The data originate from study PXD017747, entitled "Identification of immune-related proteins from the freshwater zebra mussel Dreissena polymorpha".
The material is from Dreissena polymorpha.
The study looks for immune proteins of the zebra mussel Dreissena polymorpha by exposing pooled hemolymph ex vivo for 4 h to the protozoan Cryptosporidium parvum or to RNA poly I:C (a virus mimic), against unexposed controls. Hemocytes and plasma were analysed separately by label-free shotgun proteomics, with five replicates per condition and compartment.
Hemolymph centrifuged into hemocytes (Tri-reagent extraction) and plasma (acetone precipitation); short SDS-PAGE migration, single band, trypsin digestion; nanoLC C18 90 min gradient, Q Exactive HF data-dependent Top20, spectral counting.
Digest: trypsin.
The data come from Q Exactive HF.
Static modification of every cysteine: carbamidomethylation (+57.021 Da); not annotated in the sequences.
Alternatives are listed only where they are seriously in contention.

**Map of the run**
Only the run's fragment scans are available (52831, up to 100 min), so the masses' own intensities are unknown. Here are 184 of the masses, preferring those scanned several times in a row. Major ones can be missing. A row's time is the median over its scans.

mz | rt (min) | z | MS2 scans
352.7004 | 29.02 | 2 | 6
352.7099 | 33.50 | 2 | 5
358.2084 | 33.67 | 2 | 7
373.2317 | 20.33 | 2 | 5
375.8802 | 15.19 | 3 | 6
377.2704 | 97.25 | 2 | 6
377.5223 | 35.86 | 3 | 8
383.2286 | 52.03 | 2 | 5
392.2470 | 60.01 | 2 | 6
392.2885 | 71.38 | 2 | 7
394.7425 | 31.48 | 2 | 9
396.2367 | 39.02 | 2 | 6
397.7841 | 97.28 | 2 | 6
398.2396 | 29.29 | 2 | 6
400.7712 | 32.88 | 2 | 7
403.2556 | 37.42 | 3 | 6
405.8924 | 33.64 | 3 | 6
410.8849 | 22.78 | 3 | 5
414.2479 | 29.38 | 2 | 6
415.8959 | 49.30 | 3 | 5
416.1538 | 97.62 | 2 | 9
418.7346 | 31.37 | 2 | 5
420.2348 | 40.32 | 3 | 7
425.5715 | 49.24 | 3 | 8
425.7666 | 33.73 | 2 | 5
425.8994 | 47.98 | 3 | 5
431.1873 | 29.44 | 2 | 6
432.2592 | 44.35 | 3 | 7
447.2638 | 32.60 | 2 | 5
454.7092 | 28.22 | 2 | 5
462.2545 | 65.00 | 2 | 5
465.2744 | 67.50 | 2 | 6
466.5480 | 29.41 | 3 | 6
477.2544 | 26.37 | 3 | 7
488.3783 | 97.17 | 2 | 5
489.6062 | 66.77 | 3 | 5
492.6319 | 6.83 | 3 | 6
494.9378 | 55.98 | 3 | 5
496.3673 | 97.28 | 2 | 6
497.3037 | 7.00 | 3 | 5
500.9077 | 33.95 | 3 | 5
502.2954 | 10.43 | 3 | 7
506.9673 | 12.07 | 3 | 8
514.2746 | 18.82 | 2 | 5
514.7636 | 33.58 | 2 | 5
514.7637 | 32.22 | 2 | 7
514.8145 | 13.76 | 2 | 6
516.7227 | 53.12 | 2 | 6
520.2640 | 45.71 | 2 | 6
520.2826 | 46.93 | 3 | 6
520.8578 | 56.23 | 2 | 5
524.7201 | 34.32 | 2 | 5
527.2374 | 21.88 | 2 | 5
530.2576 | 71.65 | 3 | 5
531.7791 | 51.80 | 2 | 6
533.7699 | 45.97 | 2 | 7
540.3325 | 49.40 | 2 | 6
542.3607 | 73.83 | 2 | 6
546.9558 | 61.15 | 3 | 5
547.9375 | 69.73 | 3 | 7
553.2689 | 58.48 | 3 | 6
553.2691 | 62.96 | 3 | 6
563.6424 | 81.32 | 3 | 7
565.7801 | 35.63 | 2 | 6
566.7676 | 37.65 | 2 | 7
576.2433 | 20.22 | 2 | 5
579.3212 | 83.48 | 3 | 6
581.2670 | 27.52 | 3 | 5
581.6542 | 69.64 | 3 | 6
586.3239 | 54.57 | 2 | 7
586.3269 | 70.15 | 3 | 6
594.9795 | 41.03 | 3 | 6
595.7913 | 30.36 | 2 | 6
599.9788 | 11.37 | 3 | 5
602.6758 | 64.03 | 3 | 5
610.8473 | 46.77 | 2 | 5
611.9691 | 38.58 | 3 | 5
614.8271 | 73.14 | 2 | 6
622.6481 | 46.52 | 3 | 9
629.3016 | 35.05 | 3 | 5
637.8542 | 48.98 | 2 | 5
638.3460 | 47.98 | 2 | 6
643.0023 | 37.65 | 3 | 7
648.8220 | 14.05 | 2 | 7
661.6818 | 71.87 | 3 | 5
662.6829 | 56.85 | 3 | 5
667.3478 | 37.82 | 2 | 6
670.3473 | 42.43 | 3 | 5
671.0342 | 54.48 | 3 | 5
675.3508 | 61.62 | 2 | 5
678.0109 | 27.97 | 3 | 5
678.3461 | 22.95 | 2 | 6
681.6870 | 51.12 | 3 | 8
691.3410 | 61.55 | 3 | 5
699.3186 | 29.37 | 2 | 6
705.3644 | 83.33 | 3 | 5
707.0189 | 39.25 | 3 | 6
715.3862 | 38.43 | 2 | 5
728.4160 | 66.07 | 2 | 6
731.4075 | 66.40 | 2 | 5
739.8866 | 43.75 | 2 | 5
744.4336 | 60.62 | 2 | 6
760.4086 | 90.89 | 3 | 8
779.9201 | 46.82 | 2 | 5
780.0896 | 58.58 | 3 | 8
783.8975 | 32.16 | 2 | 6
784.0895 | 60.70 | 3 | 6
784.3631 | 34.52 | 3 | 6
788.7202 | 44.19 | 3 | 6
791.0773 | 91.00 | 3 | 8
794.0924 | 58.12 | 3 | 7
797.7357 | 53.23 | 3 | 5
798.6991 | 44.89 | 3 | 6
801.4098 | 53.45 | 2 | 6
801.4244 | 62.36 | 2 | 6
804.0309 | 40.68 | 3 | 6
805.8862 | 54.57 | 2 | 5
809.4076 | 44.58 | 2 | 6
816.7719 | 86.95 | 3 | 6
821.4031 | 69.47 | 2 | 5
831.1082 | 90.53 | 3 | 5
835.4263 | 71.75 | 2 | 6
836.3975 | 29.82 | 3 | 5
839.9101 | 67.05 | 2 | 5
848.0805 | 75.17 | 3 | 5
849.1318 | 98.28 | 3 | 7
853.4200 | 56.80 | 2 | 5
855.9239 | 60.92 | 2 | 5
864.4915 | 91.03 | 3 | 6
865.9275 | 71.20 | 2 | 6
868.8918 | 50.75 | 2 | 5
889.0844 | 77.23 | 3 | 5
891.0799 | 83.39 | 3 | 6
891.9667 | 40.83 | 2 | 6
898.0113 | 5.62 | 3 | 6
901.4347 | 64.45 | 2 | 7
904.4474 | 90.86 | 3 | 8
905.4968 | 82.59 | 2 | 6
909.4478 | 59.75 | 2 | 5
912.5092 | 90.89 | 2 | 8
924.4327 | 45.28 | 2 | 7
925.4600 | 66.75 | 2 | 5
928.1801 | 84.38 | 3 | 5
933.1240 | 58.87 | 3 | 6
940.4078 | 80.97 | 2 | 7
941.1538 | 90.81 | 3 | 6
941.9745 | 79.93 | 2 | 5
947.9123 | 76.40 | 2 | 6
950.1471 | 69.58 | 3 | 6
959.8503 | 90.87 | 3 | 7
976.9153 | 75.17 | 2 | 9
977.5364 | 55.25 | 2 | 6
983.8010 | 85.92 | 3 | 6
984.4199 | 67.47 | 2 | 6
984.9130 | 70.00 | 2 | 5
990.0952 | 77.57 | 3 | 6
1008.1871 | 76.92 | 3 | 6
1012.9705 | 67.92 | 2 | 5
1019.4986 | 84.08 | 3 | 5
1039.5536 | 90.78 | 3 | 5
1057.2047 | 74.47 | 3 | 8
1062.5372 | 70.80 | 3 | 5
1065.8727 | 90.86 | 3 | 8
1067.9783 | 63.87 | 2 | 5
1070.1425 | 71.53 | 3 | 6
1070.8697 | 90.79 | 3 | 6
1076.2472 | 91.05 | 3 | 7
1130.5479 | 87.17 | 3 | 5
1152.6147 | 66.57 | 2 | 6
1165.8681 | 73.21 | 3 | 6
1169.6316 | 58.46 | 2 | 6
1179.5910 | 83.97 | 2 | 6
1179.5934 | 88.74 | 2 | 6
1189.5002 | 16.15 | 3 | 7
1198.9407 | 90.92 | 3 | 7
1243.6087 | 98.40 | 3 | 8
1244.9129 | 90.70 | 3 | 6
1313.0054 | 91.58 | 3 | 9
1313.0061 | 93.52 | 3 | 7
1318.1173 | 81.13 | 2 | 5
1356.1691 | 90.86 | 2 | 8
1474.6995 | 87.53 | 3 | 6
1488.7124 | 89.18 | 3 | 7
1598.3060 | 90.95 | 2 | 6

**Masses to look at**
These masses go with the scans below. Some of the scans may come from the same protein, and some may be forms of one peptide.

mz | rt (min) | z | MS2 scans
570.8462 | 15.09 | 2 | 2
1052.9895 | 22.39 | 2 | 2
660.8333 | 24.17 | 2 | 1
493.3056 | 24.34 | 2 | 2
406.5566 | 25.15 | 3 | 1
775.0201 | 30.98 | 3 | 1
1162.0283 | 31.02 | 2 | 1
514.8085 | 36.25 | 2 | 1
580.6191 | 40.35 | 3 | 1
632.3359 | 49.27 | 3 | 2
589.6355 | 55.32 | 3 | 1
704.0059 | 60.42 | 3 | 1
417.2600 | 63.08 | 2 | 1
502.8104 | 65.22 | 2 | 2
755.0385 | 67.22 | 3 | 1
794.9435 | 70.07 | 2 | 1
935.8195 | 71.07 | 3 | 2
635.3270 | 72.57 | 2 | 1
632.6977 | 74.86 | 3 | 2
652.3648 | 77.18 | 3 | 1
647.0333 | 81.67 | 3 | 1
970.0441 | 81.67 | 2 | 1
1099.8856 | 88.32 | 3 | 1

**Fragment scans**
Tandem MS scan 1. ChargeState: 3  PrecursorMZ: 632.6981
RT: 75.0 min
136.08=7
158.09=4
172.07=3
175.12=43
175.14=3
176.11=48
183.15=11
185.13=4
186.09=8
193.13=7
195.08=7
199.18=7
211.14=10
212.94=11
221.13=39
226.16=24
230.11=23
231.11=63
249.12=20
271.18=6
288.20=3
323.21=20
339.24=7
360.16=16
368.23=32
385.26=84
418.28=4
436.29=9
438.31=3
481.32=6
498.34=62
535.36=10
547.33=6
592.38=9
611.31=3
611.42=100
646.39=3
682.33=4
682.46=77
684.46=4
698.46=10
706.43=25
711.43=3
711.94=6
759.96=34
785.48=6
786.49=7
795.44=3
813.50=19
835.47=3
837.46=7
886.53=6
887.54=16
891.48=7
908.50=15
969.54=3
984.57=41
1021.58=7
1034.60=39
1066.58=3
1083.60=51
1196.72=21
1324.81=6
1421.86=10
Proposed sequence: FTEPPKLVGNMALLPLR
Confidence: 99%
Protein: Actin-related protein 2/3 complex subunit 3 (DPMN_010265, A0A9D4MYH8)
Assigned peaks:
136.08=7 "none"
158.09=4 "y1-17"
172.07=3 "internal GN"
175.12=43 "y1"
175.14=3 "none"
176.11=48 "none"
183.15=11 "internal LP-28"
185.13=4 "internal AL"
186.09=8 "none"
193.13=7 "y3(2+)"
195.08=7 "none"
199.18=7 "none"
211.14=10 "internal LP"
212.94=11 "none"
221.13=39 "a2"
226.16=24 "internal PK"
230.11=23 "none"
231.11=63 "b2-18"
249.12=20 "b2"
271.18=6 "y2-17"
288.20=3 "y2"
323.21=20 "internal PPK"
339.24=7 "internal PKL"
360.16=16 "b3-18"
368.23=32 "y3-17"
385.26=84 "y3"
418.28=4 "none"
436.29=9 "internal PPKL"
438.31=3 "internal PKLV"
481.32=6 "y4-17"
498.34=62 "y4"
535.36=10 "internal PPKLV"
547.33=6 "none"
592.38=9 "internal PPKLVG"
611.31=3 "none"
611.42=100 "y5"
646.39=3 "none"
682.33=4 "none"
682.46=77 "y6"
684.46=4 "none"
698.46=10 "none"
706.43=25 "none"
711.43=3 "y13(2+)"
711.94=6 "y13(2+)+i"
759.96=34 "y14(2+)"
785.48=6 "none"
786.49=7 "none"
795.44=3 "b7-18"
813.50=19 "y7"
835.47=3 "none"
837.46=7 "none"
886.53=6 "none"
887.54=16 "none"
891.48=7 "none"
908.50=15 "none"
969.54=3 "b9"
984.57=41 "y9"
1021.58=7 "none"
1034.60=39 "none"
1066.58=3 "none"
1083.60=51 "none"
1196.72=21 "y11"
1324.81=6 "y12"
1421.86=10 "y13"

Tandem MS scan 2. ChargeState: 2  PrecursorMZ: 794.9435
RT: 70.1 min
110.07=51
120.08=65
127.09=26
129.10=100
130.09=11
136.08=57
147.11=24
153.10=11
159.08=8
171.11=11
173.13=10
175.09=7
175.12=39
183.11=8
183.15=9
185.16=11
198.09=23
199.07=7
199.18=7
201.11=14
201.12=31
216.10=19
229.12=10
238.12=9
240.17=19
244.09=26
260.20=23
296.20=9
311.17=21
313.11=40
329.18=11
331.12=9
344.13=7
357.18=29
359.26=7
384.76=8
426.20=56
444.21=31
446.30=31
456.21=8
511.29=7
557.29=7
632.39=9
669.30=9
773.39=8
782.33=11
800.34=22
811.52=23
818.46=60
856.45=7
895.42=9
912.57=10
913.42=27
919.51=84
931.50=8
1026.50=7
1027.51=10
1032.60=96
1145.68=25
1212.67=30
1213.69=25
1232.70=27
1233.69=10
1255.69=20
Proposed sequence: IDQSILTGESVSVLK
Confidence: 99%
Protein: P-type Ca(2+) transporter (DPMN_011761, A0A9D4N6R8)
Assigned peaks:
110.07=51 "none"
120.08=65 "none"
127.09=26 "none"
129.10=100 "y1-18"
130.09=11 "y1-17"
136.08=57 "none"
147.11=24 "y1"
153.10=11 "none"
159.08=8 "none"
171.11=11 "none"
173.13=10 "none"
175.09=7 "none"
175.12=39 "none"
183.11=8 "none"
183.15=9 "none"
185.16=11 "none"
198.09=23 "none"
199.07=7 "none"
199.18=7 "none"
201.11=14 "none"
201.12=31 "a2"
216.10=19 "none"
229.12=10 "b2"
238.12=9 "none"
240.17=19 "none"
244.09=26 "none"
260.20=23 "y2"
296.20=9 "none"
311.17=21 "none"
313.11=40 "internal DQS-18"
329.18=11 "a3"
331.12=9 "internal DQS"
344.13=7 "none"
357.18=29 "b3"
359.26=7 "y3"
384.76=8 "none"
426.20=56 "b4-18"
444.21=31 "b4"
446.30=31 "y4"
456.21=8 "none"
511.29=7 "none"
557.29=7 "b5"
632.39=9 "y6"
669.30=9 "none"
773.39=8 "none"
782.33=11 "none"
800.34=22 "none"
811.52=23 "none"
818.46=60 "y8"
856.45=7 "none"
895.42=9 "none"
912.57=10 "none"
913.42=27 "none"
919.51=84 "y9"
931.50=8 "none"
1026.50=7 "b10-18"
1027.51=10 "none"
1032.60=96 "y10"
1145.68=25 "y11"
1212.67=30 "none"
1213.69=25 "none"
1232.70=27 "y12"
1233.69=10 "none"
1255.69=20 "none"

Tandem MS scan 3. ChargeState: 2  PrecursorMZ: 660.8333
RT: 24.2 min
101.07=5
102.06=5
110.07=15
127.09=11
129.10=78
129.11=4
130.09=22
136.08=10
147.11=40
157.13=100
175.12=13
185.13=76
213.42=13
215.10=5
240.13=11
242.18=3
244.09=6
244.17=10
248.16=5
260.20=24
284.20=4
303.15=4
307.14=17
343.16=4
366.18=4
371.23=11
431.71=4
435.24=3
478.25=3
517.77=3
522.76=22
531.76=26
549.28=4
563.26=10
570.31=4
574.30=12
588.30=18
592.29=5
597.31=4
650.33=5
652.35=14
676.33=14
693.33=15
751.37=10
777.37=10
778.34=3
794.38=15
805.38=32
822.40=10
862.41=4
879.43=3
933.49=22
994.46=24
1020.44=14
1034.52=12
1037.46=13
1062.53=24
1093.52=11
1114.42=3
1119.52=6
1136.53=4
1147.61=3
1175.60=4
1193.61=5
Proposed sequence: AIVDQTTNK[Carbamyl]CK
Confidence: 70%
Protein: RRM domain-containing protein (DPMN_063662, A0A9D4CAY4), if the peptide is right
Assigned peaks:
101.07=5 "immonium Q"
102.06=5 "none"
110.07=15 "none"
127.09=11 "none"
129.10=78 "y1-18"
129.11=4 "none"
130.09=22 "y1-17"
136.08=10 "none"
147.11=40 "y1"
157.13=100 "a2"
175.12=13 "none"
185.13=76 "b2"
213.42=13 "none"
215.10=5 "none"
240.13=11 "none"
242.18=3 "none"
244.09=6 "none"
244.17=10 "none"
248.16=5 "none"
260.20=24 "none"
284.20=4 "b3"
303.15=4 "none"
307.14=17 "y2"
343.16=4 "internal VDQ"
366.18=4 "none"
371.23=11 "none"
431.71=4 "none"
435.24=3 "none"
478.25=3 "y3"
517.77=3 "none"
522.76=22 "none"
531.76=26 "none"
549.28=4 "none"
563.26=10 "none"
570.31=4 "none"
574.30=12 "none"
588.30=18 "none"
592.29=5 "y4"
597.31=4 "none"
650.33=5 "none"
652.35=14 "none"
676.33=14 "none"
693.33=15 "y5"
751.37=10 "none"
777.37=10 "y6-17"
778.34=3 "none"
794.38=15 "y6"
805.38=32 "none"
822.40=10 "none"
862.41=4 "none"
879.43=3 "none"
933.49=22 "none"
994.46=24 "none"
1020.44=14 "y8-17"
1034.52=12 "none"
1037.46=13 "y8"
1062.53=24 "none"
1093.52=11 "none"
1114.42=3 "none"
1119.52=6 "y9-17"
1136.53=4 "y9"
1147.61=3 "none"
1175.60=4 "none"
1193.61=5 "none"

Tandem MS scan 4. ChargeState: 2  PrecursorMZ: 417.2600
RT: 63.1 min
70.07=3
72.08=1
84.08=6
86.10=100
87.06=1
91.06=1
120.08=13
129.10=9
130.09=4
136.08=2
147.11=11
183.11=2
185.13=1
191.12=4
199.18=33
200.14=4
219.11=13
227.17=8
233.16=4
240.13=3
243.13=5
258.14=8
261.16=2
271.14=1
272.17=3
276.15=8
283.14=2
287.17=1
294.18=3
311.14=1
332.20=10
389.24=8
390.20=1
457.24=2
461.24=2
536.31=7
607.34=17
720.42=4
Proposed sequence: LLAFLEK
Confidence: 99%
Protein: Tropomodulin (DPMN_023044, A0A9D4LKB8)
Assigned peaks:
70.07=3 "none"
72.08=1 "none"
84.08=6 "immonium K-17"
86.10=100 "immonium L/I"
87.06=1 "none"
91.06=1 "none"
120.08=13 "immonium F"
129.10=9 "y1-18"
130.09=4 "y1-17"
136.08=2 "none"
147.11=11 "y1"
183.11=2 "none"
185.13=1 "internal LA"
191.12=4 "internal AF-28"
199.18=33 "a2"
200.14=4 "none"
219.11=13 "internal AF"
227.17=8 "b2"
233.16=4 "internal FL-28"
240.13=3 "none"
243.13=5 "internal LE"
258.14=8 "y2-18"
261.16=2 "internal FL"
271.14=1 "none"
272.17=3 "none"
276.15=8 "y2"
283.14=2 "none"
287.17=1 "none"
294.18=3 "none"
311.14=1 "none"
332.20=10 "internal LAF"
389.24=8 "y3"
390.20=1 "none"
457.24=2 "none"
461.24=2 "internal AFLE"
536.31=7 "y4"
607.34=17 "y5"
720.42=4 "y6"

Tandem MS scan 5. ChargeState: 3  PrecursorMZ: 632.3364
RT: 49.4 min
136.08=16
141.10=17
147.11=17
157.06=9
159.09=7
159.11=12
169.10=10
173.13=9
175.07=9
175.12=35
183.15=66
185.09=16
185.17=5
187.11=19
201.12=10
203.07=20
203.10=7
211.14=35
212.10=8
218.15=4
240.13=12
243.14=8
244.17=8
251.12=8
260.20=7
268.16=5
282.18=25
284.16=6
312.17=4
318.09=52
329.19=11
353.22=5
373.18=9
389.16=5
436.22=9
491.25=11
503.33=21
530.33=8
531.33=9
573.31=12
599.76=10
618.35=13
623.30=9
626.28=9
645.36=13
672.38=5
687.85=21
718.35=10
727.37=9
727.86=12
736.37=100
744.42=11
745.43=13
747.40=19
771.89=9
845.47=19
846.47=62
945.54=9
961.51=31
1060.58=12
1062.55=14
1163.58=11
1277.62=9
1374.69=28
Proposed sequence: AAPIAPPNTTDVEDSIKR
Confidence: 99%
Protein: Tropomodulin (DPMN_023044, A0A9D4LKB8)
Assigned peaks:
136.08=16 "none"
141.10=17 "internal AP-28"
147.11=17 "none"
157.06=9 "none"
159.09=7 "none"
159.11=12 "none"
169.10=10 "internal AP"
173.13=9 "internal SI-28"
175.07=9 "none"
175.12=35 "y1"
183.15=66 "internal PI-28"
185.09=16 "internal TT-18"
185.17=5 "none"
187.11=19 "none"
201.12=10 "internal SI"
203.07=20 "none"
203.10=7 "internal TT"
211.14=35 "internal PI"
212.10=8 "internal PN"
218.15=4 "none"
240.13=12 "b3"
243.14=8 "none"
244.17=8 "none"
251.12=8 "none"
260.20=7 "none"
268.16=5 "none"
282.18=25 "internal API"
284.16=6 "none"
312.17=4 "none"
318.09=52 "none"
329.19=11 "none"
353.22=5 "b4"
373.18=9 "none"
389.16=5 "none"
436.22=9 "none"
491.25=11 "none"
503.33=21 "y4"
530.33=8 "none"
531.33=9 "none"
573.31=12 "none"
599.76=10 "none"
618.35=13 "b7"
623.30=9 "none"
626.28=9 "internal PPNTTD"
645.36=13 "none"
672.38=5 "none"
687.85=21 "y12(2+)"
718.35=10 "none"
727.37=9 "y13-18(2+)"
727.86=12 "y13-17(2+)"
736.37=100 "y13(2+)"
744.42=11 "none"
745.43=13 "none"
747.40=19 "y6"
771.89=9 "y14(2+)"
845.47=19 "none"
846.47=62 "y7"
945.54=9 "none"
961.51=31 "y8"
1060.58=12 "none"
1062.55=14 "y9"
1163.58=11 "y10"
1277.62=9 "b13"
1374.69=28 "y12"
Likely interfering peptide: SDDVTVDAGLAAK [z=2] - y1 147.11, b2 203.07, y2 218.15, b3 318.09, y6 530.33, y7 645.36, y8 744.42, y9 845.47

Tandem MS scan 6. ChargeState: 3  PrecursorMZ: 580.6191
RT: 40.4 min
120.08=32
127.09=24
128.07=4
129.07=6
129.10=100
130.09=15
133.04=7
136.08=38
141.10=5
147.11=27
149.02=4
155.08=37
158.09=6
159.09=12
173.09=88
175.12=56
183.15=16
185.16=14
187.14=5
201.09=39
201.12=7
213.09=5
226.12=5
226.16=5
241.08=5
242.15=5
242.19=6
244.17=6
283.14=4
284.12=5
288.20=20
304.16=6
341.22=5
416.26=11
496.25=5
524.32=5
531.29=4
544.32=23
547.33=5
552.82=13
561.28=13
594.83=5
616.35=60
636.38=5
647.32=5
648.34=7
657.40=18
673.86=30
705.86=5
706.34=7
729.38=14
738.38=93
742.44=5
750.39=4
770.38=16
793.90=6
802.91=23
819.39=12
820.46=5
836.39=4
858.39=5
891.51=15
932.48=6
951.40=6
Proposed sequence: AEEDTM[Oxidation]RAYLQQIR
Confidence: 99%
Protein: Actin-related protein 2/3 complex subunit 3 (DPMN_010265, A0A9D4MYH8)
Assigned peaks:
120.08=32 "none"
127.09=24 "none"
128.07=4 "none"
129.07=6 "none"
129.10=100 "none"
130.09=15 "none"
133.04=7 "none"
136.08=38 "immonium Y"
141.10=5 "none"
147.11=27 "none"
149.02=4 "none"
155.08=37 "none"
158.09=6 "y1-17"
159.09=12 "none"
173.09=88 "a2"
175.12=56 "y1"
183.15=16 "none"
185.16=14 "none"
187.14=5 "none"
201.09=39 "b2"
201.12=7 "none"
213.09=5 "none"
226.12=5 "none"
226.16=5 "none"
241.08=5 "none"
242.15=5 "none"
242.19=6 "none"
244.17=6 "none"
283.14=4 "none"
284.12=5 "none"
288.20=20 "y2"
304.16=6 "none"
341.22=5 "none"
416.26=11 "y3"
496.25=5 "none"
524.32=5 "none"
531.29=4 "none"
544.32=23 "y4"
547.33=5 "none"
552.82=13 "none"
561.28=13 "none"
594.83=5 "none"
616.35=60 "y10-64(2+)"
636.38=5 "none"
647.32=5 "none"
648.34=7 "y10(2+)"
657.40=18 "y5"
673.86=30 "y11-64(2+)"
705.86=5 "y11(2+)"
706.34=7 "none"
729.38=14 "none"
738.38=93 "y12-64(2+)"
742.44=5 "none"
750.39=4 "none"
770.38=16 "y12(2+)"
793.90=6 "none"
802.91=23 "none"
819.39=12 "none"
820.46=5 "y6"
836.39=4 "none"
858.39=5 "none"
891.51=15 "y7"
932.48=6 "none"
951.40=6 "none"

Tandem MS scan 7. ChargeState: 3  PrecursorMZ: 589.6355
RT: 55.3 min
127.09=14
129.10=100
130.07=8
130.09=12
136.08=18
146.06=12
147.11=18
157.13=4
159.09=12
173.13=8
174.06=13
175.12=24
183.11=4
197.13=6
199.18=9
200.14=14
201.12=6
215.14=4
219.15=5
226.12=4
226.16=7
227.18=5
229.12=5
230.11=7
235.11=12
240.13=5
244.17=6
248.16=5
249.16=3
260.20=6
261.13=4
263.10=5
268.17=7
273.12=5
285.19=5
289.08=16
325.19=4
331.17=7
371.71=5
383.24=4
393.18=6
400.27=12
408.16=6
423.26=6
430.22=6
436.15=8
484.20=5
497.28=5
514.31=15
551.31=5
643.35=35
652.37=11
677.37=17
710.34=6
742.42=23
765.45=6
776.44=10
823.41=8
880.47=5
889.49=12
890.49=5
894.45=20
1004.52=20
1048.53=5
Proposed sequence: AKEEKDWDITQYIK
Confidence: 99%
Protein: Tropomodulin (DPMN_023044, A0A9D4LKB8)
Assigned peaks:
127.09=14 "none"
129.10=100 "y1-18"
130.07=8 "none"
130.09=12 "y1-17"
136.08=18 "immonium Y"
146.06=12 "none"
147.11=18 "y1"
157.13=4 "none"
159.09=12 "immonium W"
173.13=8 "none"
174.06=13 "none"
175.12=24 "none"
183.11=4 "b2-17"
197.13=6 "none"
199.18=9 "none"
200.14=14 "b2"
201.12=6 "none"
215.14=4 "none"
219.15=5 "none"
226.12=4 "none"
226.16=7 "none"
227.18=5 "none"
229.12=5 "none"
230.11=7 "none"
235.11=12 "none"
240.13=5 "none"
244.17=6 "none"
248.16=5 "none"
249.16=3 "none"
260.20=6 "y2"
261.13=4 "none"
263.10=5 "none"
268.17=7 "none"
273.12=5 "none"
285.19=5 "none"
289.08=16 "none"
325.19=4 "none"
331.17=7 "none"
371.71=5 "none"
383.24=4 "none"
393.18=6 "none"
400.27=12 "none"
408.16=6 "none"
423.26=6 "y3"
430.22=6 "none"
436.15=8 "none"
484.20=5 "none"
497.28=5 "none"
514.31=15 "none"
551.31=5 "y4"
643.35=35 "none"
652.37=11 "y5"
677.37=17 "none"
710.34=6 "none"
742.42=23 "none"
765.45=6 "y6"
776.44=10 "none"
823.41=8 "none"
880.47=5 "y7"
889.49=12 "none"
890.49=5 "none"
894.45=20 "none"
1004.52=20 "none"
1048.53=5 "y8-18"

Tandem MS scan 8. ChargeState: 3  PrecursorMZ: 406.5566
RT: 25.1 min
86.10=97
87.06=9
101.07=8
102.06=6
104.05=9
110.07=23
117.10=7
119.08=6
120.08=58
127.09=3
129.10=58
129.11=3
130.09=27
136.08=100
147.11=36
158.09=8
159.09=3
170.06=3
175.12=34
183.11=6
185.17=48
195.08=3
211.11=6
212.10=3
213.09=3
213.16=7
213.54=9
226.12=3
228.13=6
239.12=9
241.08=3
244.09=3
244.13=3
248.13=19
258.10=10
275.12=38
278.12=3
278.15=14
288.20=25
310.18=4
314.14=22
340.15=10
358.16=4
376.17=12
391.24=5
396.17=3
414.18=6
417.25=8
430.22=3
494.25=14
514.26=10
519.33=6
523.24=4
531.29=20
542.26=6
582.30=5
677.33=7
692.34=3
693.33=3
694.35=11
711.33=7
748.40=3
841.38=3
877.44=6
Proposed sequence: LVQENDKLMK
Confidence: 95%
Protein: Tropomodulin (DPMN_023044, A0A9D4LKB8)
Assigned peaks:
86.10=97 "immonium L/I"
87.06=9 "immonium N"
101.07=8 "immonium Q"
102.06=6 "immonium E"
104.05=9 "immonium M"
110.07=23 "none"
117.10=7 "none"
119.08=6 "none"
120.08=58 "none"
127.09=3 "none"
129.10=58 "y1-18"
129.11=3 "none"
130.09=27 "y1-17"
136.08=100 "none"
147.11=36 "y1"
158.09=8 "none"
159.09=3 "none"
170.06=3 "none"
175.12=34 "none"
183.11=6 "none"
185.17=48 "a2"
195.08=3 "none"
211.11=6 "none"
212.10=3 "none"
213.09=3 "none"
213.16=7 "b2"
213.54=9 "none"
226.12=3 "none"
228.13=6 "none"
239.12=9 "none"
241.08=3 "none"
244.09=3 "none"
244.13=3 "none"
248.13=19 "none"
258.10=10 "none"
275.12=38 "none"
278.12=3 "none"
278.15=14 "y2"
288.20=25 "none"
310.18=4 "none"
314.14=22 "none"
340.15=10 "none"
358.16=4 "none"
376.17=12 "none"
391.24=5 "y3"
396.17=3 "none"
414.18=6 "none"
417.25=8 "none"
430.22=3 "y7-18(2+)"
494.25=14 "y8-18(2+)"
514.26=10 "none"
519.33=6 "y4"
523.24=4 "none"
531.29=20 "none"
542.26=6 "none"
582.30=5 "none"
677.33=7 "none"
692.34=3 "none"
693.33=3 "none"
694.35=11 "none"
711.33=7 "none"
748.40=3 "y6"
841.38=3 "none"
877.44=6 "y7"

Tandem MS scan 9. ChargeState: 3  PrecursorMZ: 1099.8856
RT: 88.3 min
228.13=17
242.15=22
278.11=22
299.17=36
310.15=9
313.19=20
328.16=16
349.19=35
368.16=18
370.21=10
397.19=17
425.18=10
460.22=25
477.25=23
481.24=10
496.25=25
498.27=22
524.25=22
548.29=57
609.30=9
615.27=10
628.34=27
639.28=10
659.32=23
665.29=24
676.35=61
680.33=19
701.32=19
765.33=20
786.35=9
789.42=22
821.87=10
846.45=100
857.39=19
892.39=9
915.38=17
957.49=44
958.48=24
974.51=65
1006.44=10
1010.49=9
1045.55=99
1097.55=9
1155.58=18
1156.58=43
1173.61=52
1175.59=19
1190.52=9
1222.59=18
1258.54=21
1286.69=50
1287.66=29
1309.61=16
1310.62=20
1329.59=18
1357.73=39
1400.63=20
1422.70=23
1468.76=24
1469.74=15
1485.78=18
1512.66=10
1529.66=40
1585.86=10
Proposed sequence: GYGFVDFETNQAAELAVQALQAQGIQAQMAK
Confidence: 90%
Protein: RRM domain-containing protein (DPMN_063662, A0A9D4CAY4)
Assigned peaks:
228.13=17 "internal VQ"
242.15=22 "internal LQ"
278.11=22 "b3"
299.17=36 "internal AVQ"
310.15=9 "none"
313.19=20 "internal QAL"
328.16=16 "internal QAQ"
349.19=35 "y3"
368.16=18 "none"
370.21=10 "internal AVQA"
397.19=17 "a4"
425.18=10 "b4"
460.22=25 "y4-17"
477.25=23 "y4"
481.24=10 "none"
496.25=25 "a5"
498.27=22 "none"
524.25=22 "b5"
548.29=57 "y5"
609.30=9 "none"
615.27=10 "none"
628.34=27 "none"
639.28=10 "b6"
659.32=23 "y6-17"
665.29=24 "none"
676.35=61 "y6"
680.33=19 "none"
701.32=19 "none"
765.33=20 "none"
786.35=9 "b7"
789.42=22 "y7"
821.87=10 "none"
846.45=100 "y8"
857.39=19 "none"
892.39=9 "none"
915.38=17 "b8"
957.49=44 "y9-17"
958.48=24 "none"
974.51=65 "y9"
1006.44=10 "none"
1010.49=9 "none"
1045.55=99 "y10"
1097.55=9 "none"
1155.58=18 "none"
1156.58=43 "y11-17"
1173.61=52 "y11"
1175.59=19 "none"
1190.52=9 "none"
1222.59=18 "none"
1258.54=21 "b11"
1286.69=50 "y12"
1287.66=29 "none"
1309.61=16 "none"
1310.62=20 "none"
1329.59=18 "b12"
1357.73=39 "y13"
1400.63=20 "b13"
1422.70=23 "none"
1468.76=24 "y14-17"
1469.74=15 "none"
1485.78=18 "y14"
1512.66=10 "none"
1529.66=40 "b14"
1585.86=10 "none"

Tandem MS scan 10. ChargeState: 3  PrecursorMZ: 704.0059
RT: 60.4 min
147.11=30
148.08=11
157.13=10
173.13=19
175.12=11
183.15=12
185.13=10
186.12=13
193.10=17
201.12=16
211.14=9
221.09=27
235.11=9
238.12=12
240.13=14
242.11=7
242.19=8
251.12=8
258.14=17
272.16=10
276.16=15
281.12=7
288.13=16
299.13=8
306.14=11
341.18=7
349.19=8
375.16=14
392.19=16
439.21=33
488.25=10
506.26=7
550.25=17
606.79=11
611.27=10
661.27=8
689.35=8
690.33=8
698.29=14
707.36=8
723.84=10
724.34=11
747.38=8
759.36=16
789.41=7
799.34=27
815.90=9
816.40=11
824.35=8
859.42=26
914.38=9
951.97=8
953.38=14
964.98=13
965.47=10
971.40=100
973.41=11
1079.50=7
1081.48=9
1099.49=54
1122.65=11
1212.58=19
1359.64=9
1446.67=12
Proposed sequence: not identified

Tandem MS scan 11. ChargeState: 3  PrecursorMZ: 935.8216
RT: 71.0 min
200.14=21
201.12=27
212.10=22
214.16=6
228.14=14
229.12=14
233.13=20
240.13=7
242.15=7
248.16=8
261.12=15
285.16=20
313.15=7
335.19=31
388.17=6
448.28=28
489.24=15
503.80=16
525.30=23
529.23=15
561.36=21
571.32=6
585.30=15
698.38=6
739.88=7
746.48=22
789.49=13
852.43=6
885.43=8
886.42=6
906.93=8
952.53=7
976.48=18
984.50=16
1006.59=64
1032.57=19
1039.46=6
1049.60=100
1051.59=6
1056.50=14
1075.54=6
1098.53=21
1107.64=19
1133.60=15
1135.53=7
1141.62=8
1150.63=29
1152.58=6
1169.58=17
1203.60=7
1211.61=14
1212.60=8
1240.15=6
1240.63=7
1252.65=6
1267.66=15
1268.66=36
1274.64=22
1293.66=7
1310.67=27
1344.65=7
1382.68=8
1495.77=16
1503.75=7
Proposed sequence: GLNPNTTDKDLVNLCTPYGK[Carbamyl]IISTK
Confidence: 90%
Protein: RRM domain-containing protein (DPMN_063662, A0A9D4CAY4)
Assigned peaks:
200.14=21 "internal LN-28"
201.12=27 "internal IS"
212.10=22 "internal NP"
214.16=6 "none"
228.14=14 "internal LN"
229.12=14 "internal DL"
233.13=20 "internal PY-28"
240.13=7 "none"
242.15=7 "none"
248.16=8 "y2"
261.12=15 "internal PY"
285.16=20 "b3"
313.15=7 "internal PNT"
335.19=31 "y3"
388.17=6 "internal NLC"
448.28=28 "y4"
489.24=15 "internal PYGK[Carbamyl]"
503.80=16 "none"
525.30=23 "y9(2+)"
529.23=15 "none"
561.36=21 "y5"
571.32=6 "none"
585.30=15 "b11(2+)"
698.38=6 "none"
739.88=7 "b14-17(2+)"
746.48=22 "none"
789.49=13 "y7"
852.43=6 "none"
885.43=8 "none"
886.42=6 "none"
906.93=8 "none"
952.53=7 "y8"
976.48=18 "none"
984.50=16 "none"
1006.59=64 "none"
1032.57=19 "y9-17"
1039.46=6 "b10-17"
1049.60=100 "y9"
1051.59=6 "none"
1056.50=14 "b10"
1075.54=6 "none"
1098.53=21 "none"
1107.64=19 "none"
1133.60=15 "y10-17"
1135.53=7 "none"
1141.62=8 "none"
1150.63=29 "y10"
1152.58=6 "b11-17"
1169.58=17 "b11"
1203.60=7 "y21-18(2+)"
1211.61=14 "none"
1212.60=8 "none"
1240.15=6 "none"
1240.63=7 "none"
1252.65=6 "y22-17(2+)"
1267.66=15 "none"
1268.66=36 "b12"
1274.64=22 "none"
1293.66=7 "y11-17"
1310.67=27 "y11"
1344.65=7 "none"
1382.68=8 "b13"
1495.77=16 "b14"
1503.75=7 "none"

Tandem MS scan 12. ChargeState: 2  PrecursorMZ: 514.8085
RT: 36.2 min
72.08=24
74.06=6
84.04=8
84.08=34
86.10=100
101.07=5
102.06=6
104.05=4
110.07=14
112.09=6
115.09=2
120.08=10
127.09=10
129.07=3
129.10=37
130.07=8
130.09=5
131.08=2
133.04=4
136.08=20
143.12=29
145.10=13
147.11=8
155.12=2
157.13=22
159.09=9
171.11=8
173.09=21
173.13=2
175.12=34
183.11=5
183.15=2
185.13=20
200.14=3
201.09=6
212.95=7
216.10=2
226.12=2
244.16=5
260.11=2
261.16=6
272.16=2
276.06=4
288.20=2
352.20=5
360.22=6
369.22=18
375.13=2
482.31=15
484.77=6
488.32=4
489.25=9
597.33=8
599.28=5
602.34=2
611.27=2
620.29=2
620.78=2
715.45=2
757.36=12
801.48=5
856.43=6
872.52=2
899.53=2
Proposed sequence: [Carbamyl]-LAEALKVNK
Confidence: 50%
Could also be: LAEALK[Carbamyl]VNK - 5%
Protein: Tropomodulin (DPMN_023044, A0A9D4LKB8), if the peptide is right
Assigned peaks (first sequence):
72.08=24 "immonium V"
74.06=6 "none"
84.04=8 "immonium E-18"
84.08=34 "immonium K-17"
86.10=100 "immonium L/I"
101.07=5 "none"
102.06=6 "immonium E"
104.05=4 "none"
110.07=14 "none"
112.09=6 "none"
115.09=2 "none"
120.08=10 "none"
127.09=10 "none"
129.07=3 "none"
129.10=37 "a1"
130.07=8 "none"
130.09=5 "y1-17"
131.08=2 "none"
133.04=4 "none"
136.08=20 "none"
143.12=29 "none"
145.10=13 "none"
147.11=8 "y1"
155.12=2 "none"
157.13=22 "none"
159.09=9 "none"
171.11=8 "none"
173.09=21 "none"
173.13=2 "none"
175.12=34 "none"
183.11=5 "none"
183.15=2 "none"
185.13=20 "none"
200.14=3 "a2"
201.09=6 "none"
212.95=7 "none"
216.10=2 "none"
226.12=2 "none"
244.16=5 "none"
260.11=2 "none"
261.16=6 "y2"
272.16=2 "none"
276.06=4 "none"
288.20=2 "none"
352.20=5 "none"
360.22=6 "y3"
369.22=18 "none"
375.13=2 "none"
482.31=15 "none"
484.77=6 "none"
488.32=4 "y4"
489.25=9 "none"
597.33=8 "none"
599.28=5 "none"
602.34=2 "none"
611.27=2 "none"
620.29=2 "none"
620.78=2 "none"
715.45=2 "none"
757.36=12 "none"
801.48=5 "y7"
856.43=6 "none"
872.52=2 "y8"
899.53=2 "none"

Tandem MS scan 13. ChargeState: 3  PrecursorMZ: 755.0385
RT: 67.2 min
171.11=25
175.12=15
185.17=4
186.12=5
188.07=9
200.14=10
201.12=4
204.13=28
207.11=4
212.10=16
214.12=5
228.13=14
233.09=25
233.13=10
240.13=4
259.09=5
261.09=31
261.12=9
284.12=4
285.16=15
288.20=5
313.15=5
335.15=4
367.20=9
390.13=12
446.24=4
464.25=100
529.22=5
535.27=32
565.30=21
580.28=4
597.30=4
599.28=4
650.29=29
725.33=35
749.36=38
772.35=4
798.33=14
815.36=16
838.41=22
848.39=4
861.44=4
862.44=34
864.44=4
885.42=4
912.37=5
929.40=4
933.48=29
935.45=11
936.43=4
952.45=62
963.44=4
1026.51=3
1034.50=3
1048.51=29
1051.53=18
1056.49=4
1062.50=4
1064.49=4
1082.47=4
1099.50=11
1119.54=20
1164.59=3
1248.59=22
Proposed sequence: no peptide assigned

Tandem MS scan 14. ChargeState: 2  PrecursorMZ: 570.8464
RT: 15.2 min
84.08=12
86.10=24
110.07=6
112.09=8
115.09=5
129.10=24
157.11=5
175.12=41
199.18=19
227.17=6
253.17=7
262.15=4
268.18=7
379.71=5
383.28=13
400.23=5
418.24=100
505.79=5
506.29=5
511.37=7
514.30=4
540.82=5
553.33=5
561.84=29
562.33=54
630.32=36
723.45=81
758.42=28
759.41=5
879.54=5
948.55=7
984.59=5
Proposed sequence: ILRKPDGVSR
Confidence: 99%
Protein: RRM domain-containing protein (DPMN_063662, A0A9D4CAY4)
Assigned peaks:
84.08=12 "immonium K-17"
86.10=24 "immonium L/I"
110.07=6 "none"
112.09=8 "immonium R-17"
115.09=5 "none"
129.10=24 "none"
157.11=5 "y1-18"
175.12=41 "y1"
199.18=19 "a2"
227.17=6 "b2"
253.17=7 "none"
262.15=4 "y2"
268.18=7 "none"
379.71=5 "y7(2+)"
383.28=13 "b3"
400.23=5 "y4-18"
418.24=100 "y4"
505.79=5 "y9-17(2+)"
506.29=5 "y9-17(2+)+i"
511.37=7 "b4"
514.30=4 "y9(2+)"
540.82=5 "none"
553.33=5 "none"
561.84=29 "precursor-18(2+)"
562.33=54 "precursor-17(2+)"
630.32=36 "y6"
723.45=81 "b6"
758.42=28 "y7"
759.41=5 "none"
879.54=5 "b8"
948.55=7 "b9-18"
984.59=5 "none"

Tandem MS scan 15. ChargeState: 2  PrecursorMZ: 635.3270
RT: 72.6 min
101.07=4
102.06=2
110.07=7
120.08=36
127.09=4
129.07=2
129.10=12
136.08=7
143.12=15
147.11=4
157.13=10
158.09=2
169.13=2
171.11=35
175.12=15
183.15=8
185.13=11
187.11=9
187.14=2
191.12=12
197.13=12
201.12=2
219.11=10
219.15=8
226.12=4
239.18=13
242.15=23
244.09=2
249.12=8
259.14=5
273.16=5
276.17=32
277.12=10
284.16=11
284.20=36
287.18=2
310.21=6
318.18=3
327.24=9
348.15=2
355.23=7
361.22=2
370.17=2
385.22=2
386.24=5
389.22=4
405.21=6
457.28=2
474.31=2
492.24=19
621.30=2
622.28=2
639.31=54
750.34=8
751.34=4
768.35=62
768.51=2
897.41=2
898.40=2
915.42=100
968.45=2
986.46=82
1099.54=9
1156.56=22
Proposed sequence: LGLAFEFSETR
Confidence: 99%
Protein: Tropomodulin (DPMN_023044, A0A9D4LKB8)
Assigned peaks:
101.07=4 "none"
102.06=2 "immonium E"
110.07=7 "none"
120.08=36 "immonium F"
127.09=4 "none"
129.07=2 "none"
129.10=12 "none"
136.08=7 "none"
143.12=15 "a2"
147.11=4 "none"
157.13=10 "internal LA-28"
158.09=2 "y1-17"
169.13=2 "none"
171.11=35 "b2"
175.12=15 "y1"
183.15=8 "none"
185.13=11 "internal LA"
187.11=9 "none"
187.14=2 "none"
191.12=12 "internal AF-28"
197.13=12 "none"
201.12=2 "none"
219.11=10 "internal AF"
219.15=8 "none"
226.12=4 "none"
239.18=13 "none"
242.15=23 "internal GLA"
244.09=2 "none"
249.12=8 "internal FE-28"
259.14=5 "y2-17"
273.16=5 "none"
276.17=32 "y2"
277.12=10 "internal FE"
284.16=11 "none"
284.20=36 "b3"
287.18=2 "none"
310.21=6 "none"
318.18=3 "none"
327.24=9 "a4"
348.15=2 "internal AFE"
355.23=7 "b4"
361.22=2 "none"
370.17=2 "none"
385.22=2 "none"
386.24=5 "none"
389.22=4 "internal GLAF"
405.21=6 "y3"
457.28=2 "none"
474.31=2 "none"
492.24=19 "y4"
621.30=2 "y5-18"
622.28=2 "y5-17"
639.31=54 "y5"
750.34=8 "y6-18"
751.34=4 "none"
768.35=62 "y6"
768.51=2 "none"
897.41=2 "y7-18"
898.40=2 "y7-17"
915.42=100 "y7"
968.45=2 "y8-18"
986.46=82 "y8"
1099.54=9 "y9"
1156.56=22 "y10"

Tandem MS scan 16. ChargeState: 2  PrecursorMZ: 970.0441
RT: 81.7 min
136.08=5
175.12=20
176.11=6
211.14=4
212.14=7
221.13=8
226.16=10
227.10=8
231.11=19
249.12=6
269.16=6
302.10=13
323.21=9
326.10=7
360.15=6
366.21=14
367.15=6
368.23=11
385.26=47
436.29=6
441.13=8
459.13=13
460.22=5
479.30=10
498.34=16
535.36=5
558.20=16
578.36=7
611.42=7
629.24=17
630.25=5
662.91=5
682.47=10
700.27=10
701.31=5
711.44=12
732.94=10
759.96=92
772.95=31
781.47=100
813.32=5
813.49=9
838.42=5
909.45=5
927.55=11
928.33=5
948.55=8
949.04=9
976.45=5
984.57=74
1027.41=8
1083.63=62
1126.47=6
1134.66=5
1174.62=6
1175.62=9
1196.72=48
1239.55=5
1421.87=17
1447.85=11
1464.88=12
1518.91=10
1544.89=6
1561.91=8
Compared with scan 1, this peptide measures about 43.00 Da heavier. Recurring here: that scan's y1, y3, y4, y5, y6, y7, y9 and y11. Moved by the same mass, divided by the ion's charge: scan 1's y13 to 1464.88, y13(2+) to 732.94, y14(2+) to 781.47.
Proposed sequence: FTEPPK[Carbamyl]LVGNMALLPLR
Confidence: 90%
Protein: Actin-related protein 2/3 complex subunit 3 (DPMN_010265, A0A9D4MYH8)
Assigned peaks:
136.08=5 "none"
175.12=20 "y1"
176.11=6 "none"
211.14=4 "internal LP"
212.14=7 "none"
221.13=8 "a2"
226.16=10 "none"
227.10=8 "internal EP"
231.11=19 "b2-18"
249.12=6 "b2"
269.16=6 "internal PK[Carbamyl]"
302.10=13 "none"
323.21=9 "none"
326.10=7 "none"
360.15=6 "b3-18"
366.21=14 "internal PPK[Carbamyl]"
367.15=6 "none"
368.23=11 "y3-17"
385.26=47 "y3"
436.29=6 "none"
441.13=8 "none"
459.13=13 "none"
460.22=5 "none"
479.30=10 "internal PPK[Carbamyl]L"
498.34=16 "y4"
535.36=5 "none"
558.20=16 "none"
578.36=7 "none"
611.42=7 "y5"
629.24=17 "none"
630.25=5 "none"
662.91=5 "none"
682.47=10 "y6"
700.27=10 "none"
701.31=5 "none"
711.44=12 "none"
732.94=10 "y13(2+)"
759.96=92 "none"
772.95=31 "y14-17(2+)"
781.47=100 "y14(2+)"
813.32=5 "none"
813.49=9 "y7"
838.42=5 "none"
909.45=5 "none"
927.55=11 "y8"
928.33=5 "none"
948.55=8 "none"
949.04=9 "none"
976.45=5 "none"
984.57=74 "y9"
1027.41=8 "none"
1083.63=62 "y10"
1126.47=6 "none"
1134.66=5 "none"
1174.62=6 "none"
1175.62=9 "none"
1196.72=48 "y11"
1239.55=5 "none"
1421.87=17 "none"
1447.85=11 "y13-17"
1464.88=12 "y13"
1518.91=10 "none"
1544.89=6 "y14-17"
1561.91=8 "y14"

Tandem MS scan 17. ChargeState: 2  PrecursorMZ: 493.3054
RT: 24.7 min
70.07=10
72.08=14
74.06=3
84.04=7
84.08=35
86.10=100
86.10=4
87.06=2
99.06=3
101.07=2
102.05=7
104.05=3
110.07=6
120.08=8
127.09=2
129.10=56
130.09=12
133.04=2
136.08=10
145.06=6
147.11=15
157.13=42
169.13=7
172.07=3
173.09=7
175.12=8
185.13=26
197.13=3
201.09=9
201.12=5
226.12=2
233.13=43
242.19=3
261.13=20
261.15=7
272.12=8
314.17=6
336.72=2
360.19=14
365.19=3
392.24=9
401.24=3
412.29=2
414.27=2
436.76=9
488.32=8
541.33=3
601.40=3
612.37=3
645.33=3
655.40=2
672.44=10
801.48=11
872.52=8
Proposed sequence: LAEALKVNK
Confidence: 99%
Protein: Tropomodulin (DPMN_023044, A0A9D4LKB8)
Assigned peaks:
70.07=10 "none"
72.08=14 "immonium V"
74.06=3 "none"
84.04=7 "immonium E-18"
84.08=35 "immonium K-17"
86.10=100 "immonium L/I"
86.10=4 "none"
87.06=2 "immonium N"
99.06=3 "none"
101.07=2 "none"
102.05=7 "immonium E"
104.05=3 "none"
110.07=6 "none"
120.08=8 "none"
127.09=2 "none"
129.10=56 "y1-18"
130.09=12 "y1-17"
133.04=2 "none"
136.08=10 "none"
145.06=6 "none"
147.11=15 "y1"
157.13=42 "a2"
169.13=7 "none"
172.07=3 "none"
173.09=7 "internal AE-28"
175.12=8 "none"
185.13=26 "b2"
197.13=3 "none"
201.09=9 "internal AE"
201.12=5 "none"
226.12=2 "none"
233.13=43 "none"
242.19=3 "internal LK"
261.13=20 "none"
261.15=7 "y2"
272.12=8 "internal AEA"
314.17=6 "b3"
336.72=2 "y6(2+)"
360.19=14 "none"
365.19=3 "none"
392.24=9 "y7-18(2+)"
401.24=3 "y7(2+)"
412.29=2 "internal ALKV"
414.27=2 "none"
436.76=9 "y8(2+)"
488.32=8 "y4"
541.33=3 "none"
601.40=3 "y5"
612.37=3 "none"
645.33=3 "none"
655.40=2 "none"
672.44=10 "y6"
801.48=11 "y7"
872.52=8 "y8"

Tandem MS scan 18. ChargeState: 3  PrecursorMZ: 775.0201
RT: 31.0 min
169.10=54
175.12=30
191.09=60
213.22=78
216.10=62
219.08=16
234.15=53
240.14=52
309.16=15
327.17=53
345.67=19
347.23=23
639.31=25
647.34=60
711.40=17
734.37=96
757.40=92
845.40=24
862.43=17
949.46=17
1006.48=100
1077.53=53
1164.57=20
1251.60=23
Proposed sequence: SMPAASPNTSQSSAGSQSGDQLSK
Confidence: 90%
Protein: RRM domain-containing protein (DPMN_063662, A0A9D4CAY4)
Assigned peaks:
169.10=54 "internal PA"
175.12=30 "none"
191.09=60 "a2"
213.22=78 "none"
216.10=62 "internal NT"
219.08=16 "b2"
234.15=53 "y2"
240.14=52 "internal PAA"
309.16=15 "none"
327.17=53 "internal PAAS"
345.67=19 "none"
347.23=23 "y3"
639.31=25 "none"
647.34=60 "y6"
711.40=17 "none"
734.37=96 "y7"
757.40=92 "none"
845.40=24 "y8-17"
862.43=17 "y8"
949.46=17 "y9"
1006.48=100 "y10"
1077.53=53 "y11"
1164.57=20 "y12"
1251.60=23 "y13"

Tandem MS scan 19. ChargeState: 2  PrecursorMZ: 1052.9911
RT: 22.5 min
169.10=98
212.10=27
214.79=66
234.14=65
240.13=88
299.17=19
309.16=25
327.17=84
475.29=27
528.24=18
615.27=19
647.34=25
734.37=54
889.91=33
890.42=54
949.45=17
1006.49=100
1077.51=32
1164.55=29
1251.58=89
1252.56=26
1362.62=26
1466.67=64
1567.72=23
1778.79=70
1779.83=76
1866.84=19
Compared with scan 18, the neutral mass is about 218.07 Da lighter. Recurring here: that scan's y2, y7, y9, y10, y11, y12 and y13.
Proposed sequence: PAASPNTSQSSAGSQSGDQLSK
Confidence: 99%
Protein: RRM domain-containing protein (DPMN_063662, A0A9D4CAY4)
Assigned peaks:
169.10=98 "b2"
212.10=27 "internal PN"
214.79=66 "none"
234.14=65 "y2"
240.13=88 "b3"
299.17=19 "a4"
309.16=25 "b4-18"
327.17=84 "b4"
475.29=27 "y4"
528.24=18 "internal PNTSQ"
615.27=19 "internal PNTSQS"
647.34=25 "none"
734.37=54 "y7"
889.91=33 "y18(2+)"
890.42=54 "none"
949.45=17 "y9"
1006.49=100 "y10"
1077.51=32 "y11"
1164.55=29 "y12"
1251.58=89 "y13"
1252.56=26 "none"
1362.62=26 "y14-17"
1466.67=64 "y15"
1567.72=23 "y16"
1778.79=70 "none"
1779.83=76 "none"
1866.84=19 "none"

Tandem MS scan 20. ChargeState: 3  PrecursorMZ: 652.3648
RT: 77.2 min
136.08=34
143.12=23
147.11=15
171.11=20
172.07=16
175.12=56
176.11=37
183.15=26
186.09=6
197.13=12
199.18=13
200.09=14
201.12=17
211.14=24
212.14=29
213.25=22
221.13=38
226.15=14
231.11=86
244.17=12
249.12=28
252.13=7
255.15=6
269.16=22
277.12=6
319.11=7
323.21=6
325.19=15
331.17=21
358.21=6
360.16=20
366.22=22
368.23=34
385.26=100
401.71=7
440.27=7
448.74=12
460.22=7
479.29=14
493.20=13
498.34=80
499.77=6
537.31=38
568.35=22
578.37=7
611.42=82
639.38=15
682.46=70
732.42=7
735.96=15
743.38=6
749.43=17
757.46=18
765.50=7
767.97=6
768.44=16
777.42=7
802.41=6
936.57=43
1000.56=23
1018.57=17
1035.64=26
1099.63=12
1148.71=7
Relative to scan 16, this peptide measures about 16.00 Da heavier. Shared peaks include that scan's b2, y1, y3, y4, y5 and y6. Shifted by that mass: scan 16's y9 to 1000.56, y10 to 1099.63.
Proposed sequence: FTEPPK[Carbamyl]LVGNM[Oxidation]ALLPLR
Confidence: 90%
Protein: Actin-related protein 2/3 complex subunit 3 (DPMN_010265, A0A9D4MYH8)
Assigned peaks:
136.08=34 "none"
143.12=23 "none"
147.11=15 "none"
171.11=20 "none"
172.07=16 "internal GN"
175.12=56 "y1"
176.11=37 "none"
183.15=26 "internal LP-28"
186.09=6 "none"
197.13=12 "none"
199.18=13 "none"
200.09=14 "none"
201.12=17 "none"
211.14=24 "internal LP"
212.14=29 "none"
213.25=22 "none"
221.13=38 "a2"
226.15=14 "none"
231.11=86 "b2-18"
244.17=12 "none"
249.12=28 "b2"
252.13=7 "none"
255.15=6 "none"
269.16=22 "internal PK[Carbamyl]"
277.12=6 "none"
319.11=7 "internal GNM[Oxidation]"
323.21=6 "none"
325.19=15 "none"
331.17=21 "none"
358.21=6 "none"
360.16=20 "b3-18"
366.22=22 "internal PPK[Carbamyl]"
368.23=34 "y3-17"
385.26=100 "y3"
401.71=7 "none"
440.27=7 "none"
448.74=12 "none"
460.22=7 "none"
479.29=14 "none"
493.20=13 "none"
498.34=80 "y4"
499.77=6 "none"
537.31=38 "none"
568.35=22 "none"
578.37=7 "internal PPK[Carbamyl]LV"
611.42=82 "y5"
639.38=15 "none"
682.46=70 "y6"
732.42=7 "none"
735.96=15 "none"
743.38=6 "none"
749.43=17 "none"
757.46=18 "none"
765.50=7 "y7-64"
767.97=6 "none"
768.44=16 "none"
777.42=7 "none"
802.41=6 "none"
936.57=43 "y9-64"
1000.56=23 "y9"
1018.57=17 "none"
1035.64=26 "y10-64"
1099.63=12 "y10"
1148.71=7 "y11-64"

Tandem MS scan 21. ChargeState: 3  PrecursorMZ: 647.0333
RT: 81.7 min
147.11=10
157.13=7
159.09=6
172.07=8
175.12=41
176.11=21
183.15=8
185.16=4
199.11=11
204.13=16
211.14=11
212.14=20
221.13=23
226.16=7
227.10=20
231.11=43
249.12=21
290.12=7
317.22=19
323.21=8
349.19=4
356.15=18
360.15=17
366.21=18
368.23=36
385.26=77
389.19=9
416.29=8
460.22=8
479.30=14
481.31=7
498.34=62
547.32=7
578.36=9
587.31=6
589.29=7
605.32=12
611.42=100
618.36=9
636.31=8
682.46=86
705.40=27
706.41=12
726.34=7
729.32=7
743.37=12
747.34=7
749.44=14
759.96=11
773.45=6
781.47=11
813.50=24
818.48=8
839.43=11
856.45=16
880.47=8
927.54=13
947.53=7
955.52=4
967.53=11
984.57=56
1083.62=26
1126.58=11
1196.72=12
The same neutral mass as scan 16, at another charge and at about the same time. Shared peaks include scan 16's y4, y5, y6, y7, y8, y9, y11 and y14(2+).
Proposed sequence: FTEPPK[Carbamyl]LVGNMALLPLR
Confidence: 90%
Protein: Actin-related protein 2/3 complex subunit 3 (DPMN_010265, A0A9D4MYH8)
Assigned peaks:
147.11=10 "none"
157.13=7 "none"
159.09=6 "none"
172.07=8 "internal GN"
175.12=41 "y1"
176.11=21 "none"
183.15=8 "internal LP-28"
185.16=4 "none"
199.11=11 "internal EP-28"
204.13=16 "none"
211.14=11 "internal LP"
212.14=20 "none"
221.13=23 "a2"
226.16=7 "none"
227.10=20 "internal EP"
231.11=43 "b2-18"
249.12=21 "b2"
290.12=7 "none"
317.22=19 "none"
323.21=8 "none"
349.19=4 "none"
356.15=18 "none"
360.15=17 "b3-18"
366.21=18 "internal PPK[Carbamyl]"
368.23=36 "y3-17"
385.26=77 "y3"
389.19=9 "none"
416.29=8 "none"
460.22=8 "none"
479.30=14 "internal PPK[Carbamyl]L"
481.31=7 "y4-17"
498.34=62 "y4"
547.32=7 "none"
578.36=9 "internal PPK[Carbamyl]LV"
587.31=6 "none"
589.29=7 "none"
605.32=12 "none"
611.42=100 "y5"
618.36=9 "none"
636.31=8 "none"
682.46=86 "y6"
705.40=27 "none"
706.41=12 "none"
726.34=7 "b6-17"
729.32=7 "none"
743.37=12 "b6"
747.34=7 "none"
749.44=14 "none"
759.96=11 "none"
773.45=6 "none"
781.47=11 "y14(2+)"
813.50=24 "y7"
818.48=8 "none"
839.43=11 "b7-17"
856.45=16 "b7"
880.47=8 "none"
927.54=13 "y8"
947.53=7 "none"
955.52=4 "b8"
967.53=11 "y9-17"
984.57=56 "y9"
1083.62=26 "none"
1126.58=11 "b10"
1196.72=12 "y11"

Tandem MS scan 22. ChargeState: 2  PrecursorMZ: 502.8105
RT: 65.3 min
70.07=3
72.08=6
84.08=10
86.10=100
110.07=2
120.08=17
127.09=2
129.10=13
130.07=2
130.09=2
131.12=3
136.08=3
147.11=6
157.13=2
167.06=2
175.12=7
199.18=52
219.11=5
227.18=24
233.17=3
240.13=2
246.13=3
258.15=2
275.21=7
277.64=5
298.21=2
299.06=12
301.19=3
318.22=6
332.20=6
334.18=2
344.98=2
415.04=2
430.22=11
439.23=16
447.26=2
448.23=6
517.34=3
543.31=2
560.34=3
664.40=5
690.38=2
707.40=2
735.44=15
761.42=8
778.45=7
Relative to scan 4, this peptide measures about 171.10 Da heavier. The peaks in common include scan 4's b2 and y1. Shifted by that mass: scan 4's y2 to 447.26 (y3 here), y3 to 560.34 (y4 here), y5 to 778.45 (y6 here).
Proposed sequence: LLAFLEK[Carbamyl]K
Confidence: 90%
Protein: Tropomodulin (DPMN_023044, A0A9D4LKB8)
Assigned peaks:
70.07=3 "none"
72.08=6 "none"
84.08=10 "immonium K-17"
86.10=100 "immonium L/I"
110.07=2 "none"
120.08=17 "immonium F"
127.09=2 "none"
129.10=13 "y1-18"
130.07=2 "none"
130.09=2 "y1-17"
131.12=3 "none"
136.08=3 "none"
147.11=6 "y1"
157.13=2 "none"
167.06=2 "none"
175.12=7 "none"
199.18=52 "a2"
219.11=5 "internal AF"
227.18=24 "b2"
233.17=3 "none"
240.13=2 "none"
246.13=3 "none"
258.15=2 "none"
275.21=7 "none"
277.64=5 "none"
298.21=2 "b3"
299.06=12 "none"
301.19=3 "y2-17"
318.22=6 "y2"
332.20=6 "internal LAF"
334.18=2 "none"
344.98=2 "none"
415.04=2 "none"
430.22=11 "y3-17"
439.23=16 "none"
447.26=2 "y3"
448.23=6 "none"
517.34=3 "none"
543.31=2 "y4-17"
560.34=3 "y4"
664.40=5 "none"
690.38=2 "y5-17"
707.40=2 "none"
735.44=15 "none"
761.42=8 "y6-17"
778.45=7 "y6"

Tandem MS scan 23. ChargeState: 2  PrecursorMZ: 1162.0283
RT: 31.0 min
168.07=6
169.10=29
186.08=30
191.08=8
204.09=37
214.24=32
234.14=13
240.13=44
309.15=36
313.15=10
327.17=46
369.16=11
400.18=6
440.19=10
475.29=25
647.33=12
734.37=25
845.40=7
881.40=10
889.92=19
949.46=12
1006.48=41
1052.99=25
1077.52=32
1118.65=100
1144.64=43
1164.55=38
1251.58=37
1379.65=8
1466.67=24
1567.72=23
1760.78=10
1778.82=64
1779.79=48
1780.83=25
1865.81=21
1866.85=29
Same neutral mass as scan 18, in a different charge state and at about the same time. Recurring here: that scan's y2, y6, y7, y9, y10, y11 and y13.
Proposed sequence: SMPAASPNTSQSSAGSQSGDQLSK
Confidence: 99%
Protein: RRM domain-containing protein (DPMN_063662, A0A9D4CAY4)
Assigned peaks:
168.07=6 "none"
169.10=29 "internal PA"
186.08=30 "none"
191.08=8 "a2"
204.09=37 "none"
214.24=32 "none"
234.14=13 "y2"
240.13=44 "internal PAA"
309.15=36 "none"
313.15=10 "internal PNT"
327.17=46 "internal PAAS"
369.16=11 "b4-18"
400.18=6 "internal SPNT"
440.19=10 "b5-18"
475.29=25 "y4"
647.33=12 "y6"
734.37=25 "y7"
845.40=7 "y8-17"
881.40=10 "y18-17(2+)"
889.92=19 "y18(2+)"
949.46=12 "y9"
1006.48=41 "y10"
1052.99=25 "y22(2+)"
1077.52=32 "y11"
1118.65=100 "none"
1144.64=43 "none"
1164.55=38 "y12"
1251.58=37 "y13"
1379.65=8 "y14"
1466.67=24 "y15"
1567.72=23 "y16"
1760.78=10 "none"
1778.82=64 "y18"
1779.79=48 "none"
1780.83=25 "none"
1865.81=21 "none"
1866.85=29 "none"

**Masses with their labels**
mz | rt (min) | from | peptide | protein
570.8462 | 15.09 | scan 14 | ILRKPDGVSR | RRM domain-containing protein (A0A9D4CAY4)
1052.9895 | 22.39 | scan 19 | PAASPNTSQSSAGSQSGDQLSK | RRM domain-containing protein (A0A9D4CAY4)
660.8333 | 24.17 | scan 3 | AIVDQTTNK[Carbamyl]CK (uncertain) | RRM domain-containing protein (A0A9D4CAY4), if the peptide is right
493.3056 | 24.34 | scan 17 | LAEALKVNK | Tropomodulin (A0A9D4LKB8)
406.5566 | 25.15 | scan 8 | LVQENDKLMK | Tropomodulin (A0A9D4LKB8)
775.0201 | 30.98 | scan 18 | SMPAASPNTSQSSAGSQSGDQLSK | RRM domain-containing protein (A0A9D4CAY4)
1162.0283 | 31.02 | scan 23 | SMPAASPNTSQSSAGSQSGDQLSK | RRM domain-containing protein (A0A9D4CAY4)
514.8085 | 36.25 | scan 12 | [Carbamyl]-LAEALKVNK (uncertain) | Tropomodulin (A0A9D4LKB8), if the peptide is right
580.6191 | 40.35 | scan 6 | AEEDTM[Oxidation]RAYLQQIR | Actin-related protein 2/3 complex subunit 3 (A0A9D4MYH8)
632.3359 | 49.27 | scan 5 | AAPIAPPNTTDVEDSIKR | Tropomodulin (A0A9D4LKB8)
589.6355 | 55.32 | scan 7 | AKEEKDWDITQYIK | Tropomodulin (A0A9D4LKB8)
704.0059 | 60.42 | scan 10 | unassigned | -
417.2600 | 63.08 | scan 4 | LLAFLEK | Tropomodulin (A0A9D4LKB8)
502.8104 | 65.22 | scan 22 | LLAFLEK[Carbamyl]K | Tropomodulin (A0A9D4LKB8)
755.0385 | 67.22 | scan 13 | unassigned | -
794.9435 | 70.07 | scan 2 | IDQSILTGESVSVLK | P-type Ca(2+) transporter (A0A9D4N6R8)
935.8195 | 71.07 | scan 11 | GLNPNTTDKDLVNLCTPYGK[Carbamyl]IISTK | RRM domain-containing protein (A0A9D4CAY4)
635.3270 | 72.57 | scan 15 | LGLAFEFSETR | Tropomodulin (A0A9D4LKB8)
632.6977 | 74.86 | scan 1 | FTEPPKLVGNMALLPLR | Actin-related protein 2/3 complex subunit 3 (A0A9D4MYH8)
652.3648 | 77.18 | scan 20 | FTEPPK[Carbamyl]LVGNM[Oxidation]ALLPLR | Actin-related protein 2/3 complex subunit 3 (A0A9D4MYH8)
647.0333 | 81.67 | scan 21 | FTEPPK[Carbamyl]LVGNMALLPLR | Actin-related protein 2/3 complex subunit 3 (A0A9D4MYH8)
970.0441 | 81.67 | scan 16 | FTEPPK[Carbamyl]LVGNMALLPLR | Actin-related protein 2/3 complex subunit 3 (A0A9D4MYH8)
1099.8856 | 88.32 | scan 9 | GYGFVDFETNQAAELAVQALQAQGIQAQMAK | RRM domain-containing protein (A0A9D4CAY4)

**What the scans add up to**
- Scans 1, 6, 16, 20 and 21: 2 peptides of Actin-related protein 2/3 complex subunit 3 (DPMN_010265, A0A9D4MYH8). These scans cover residues 8-24 and 123-136 of its 177 residues.
- Scans 4, 5, 7, 8, 15, 17 and 22: 7 peptides of Tropomodulin (DPMN_023044, A0A9D4LKB8). These scans cover residues 74-95, 185-202, 257-265 and 319-339 of its 364 residues. Scan 12 may belong here too.
- Scans 9, 11, 14, 18, 19 and 23: 5 peptides of RRM domain-containing protein (DPMN_063662, A0A9D4CAY4). These scans cover residues 16-39, 46-70, 82-112 and 150-159 of its 322 residues. Scan 3 may belong here too.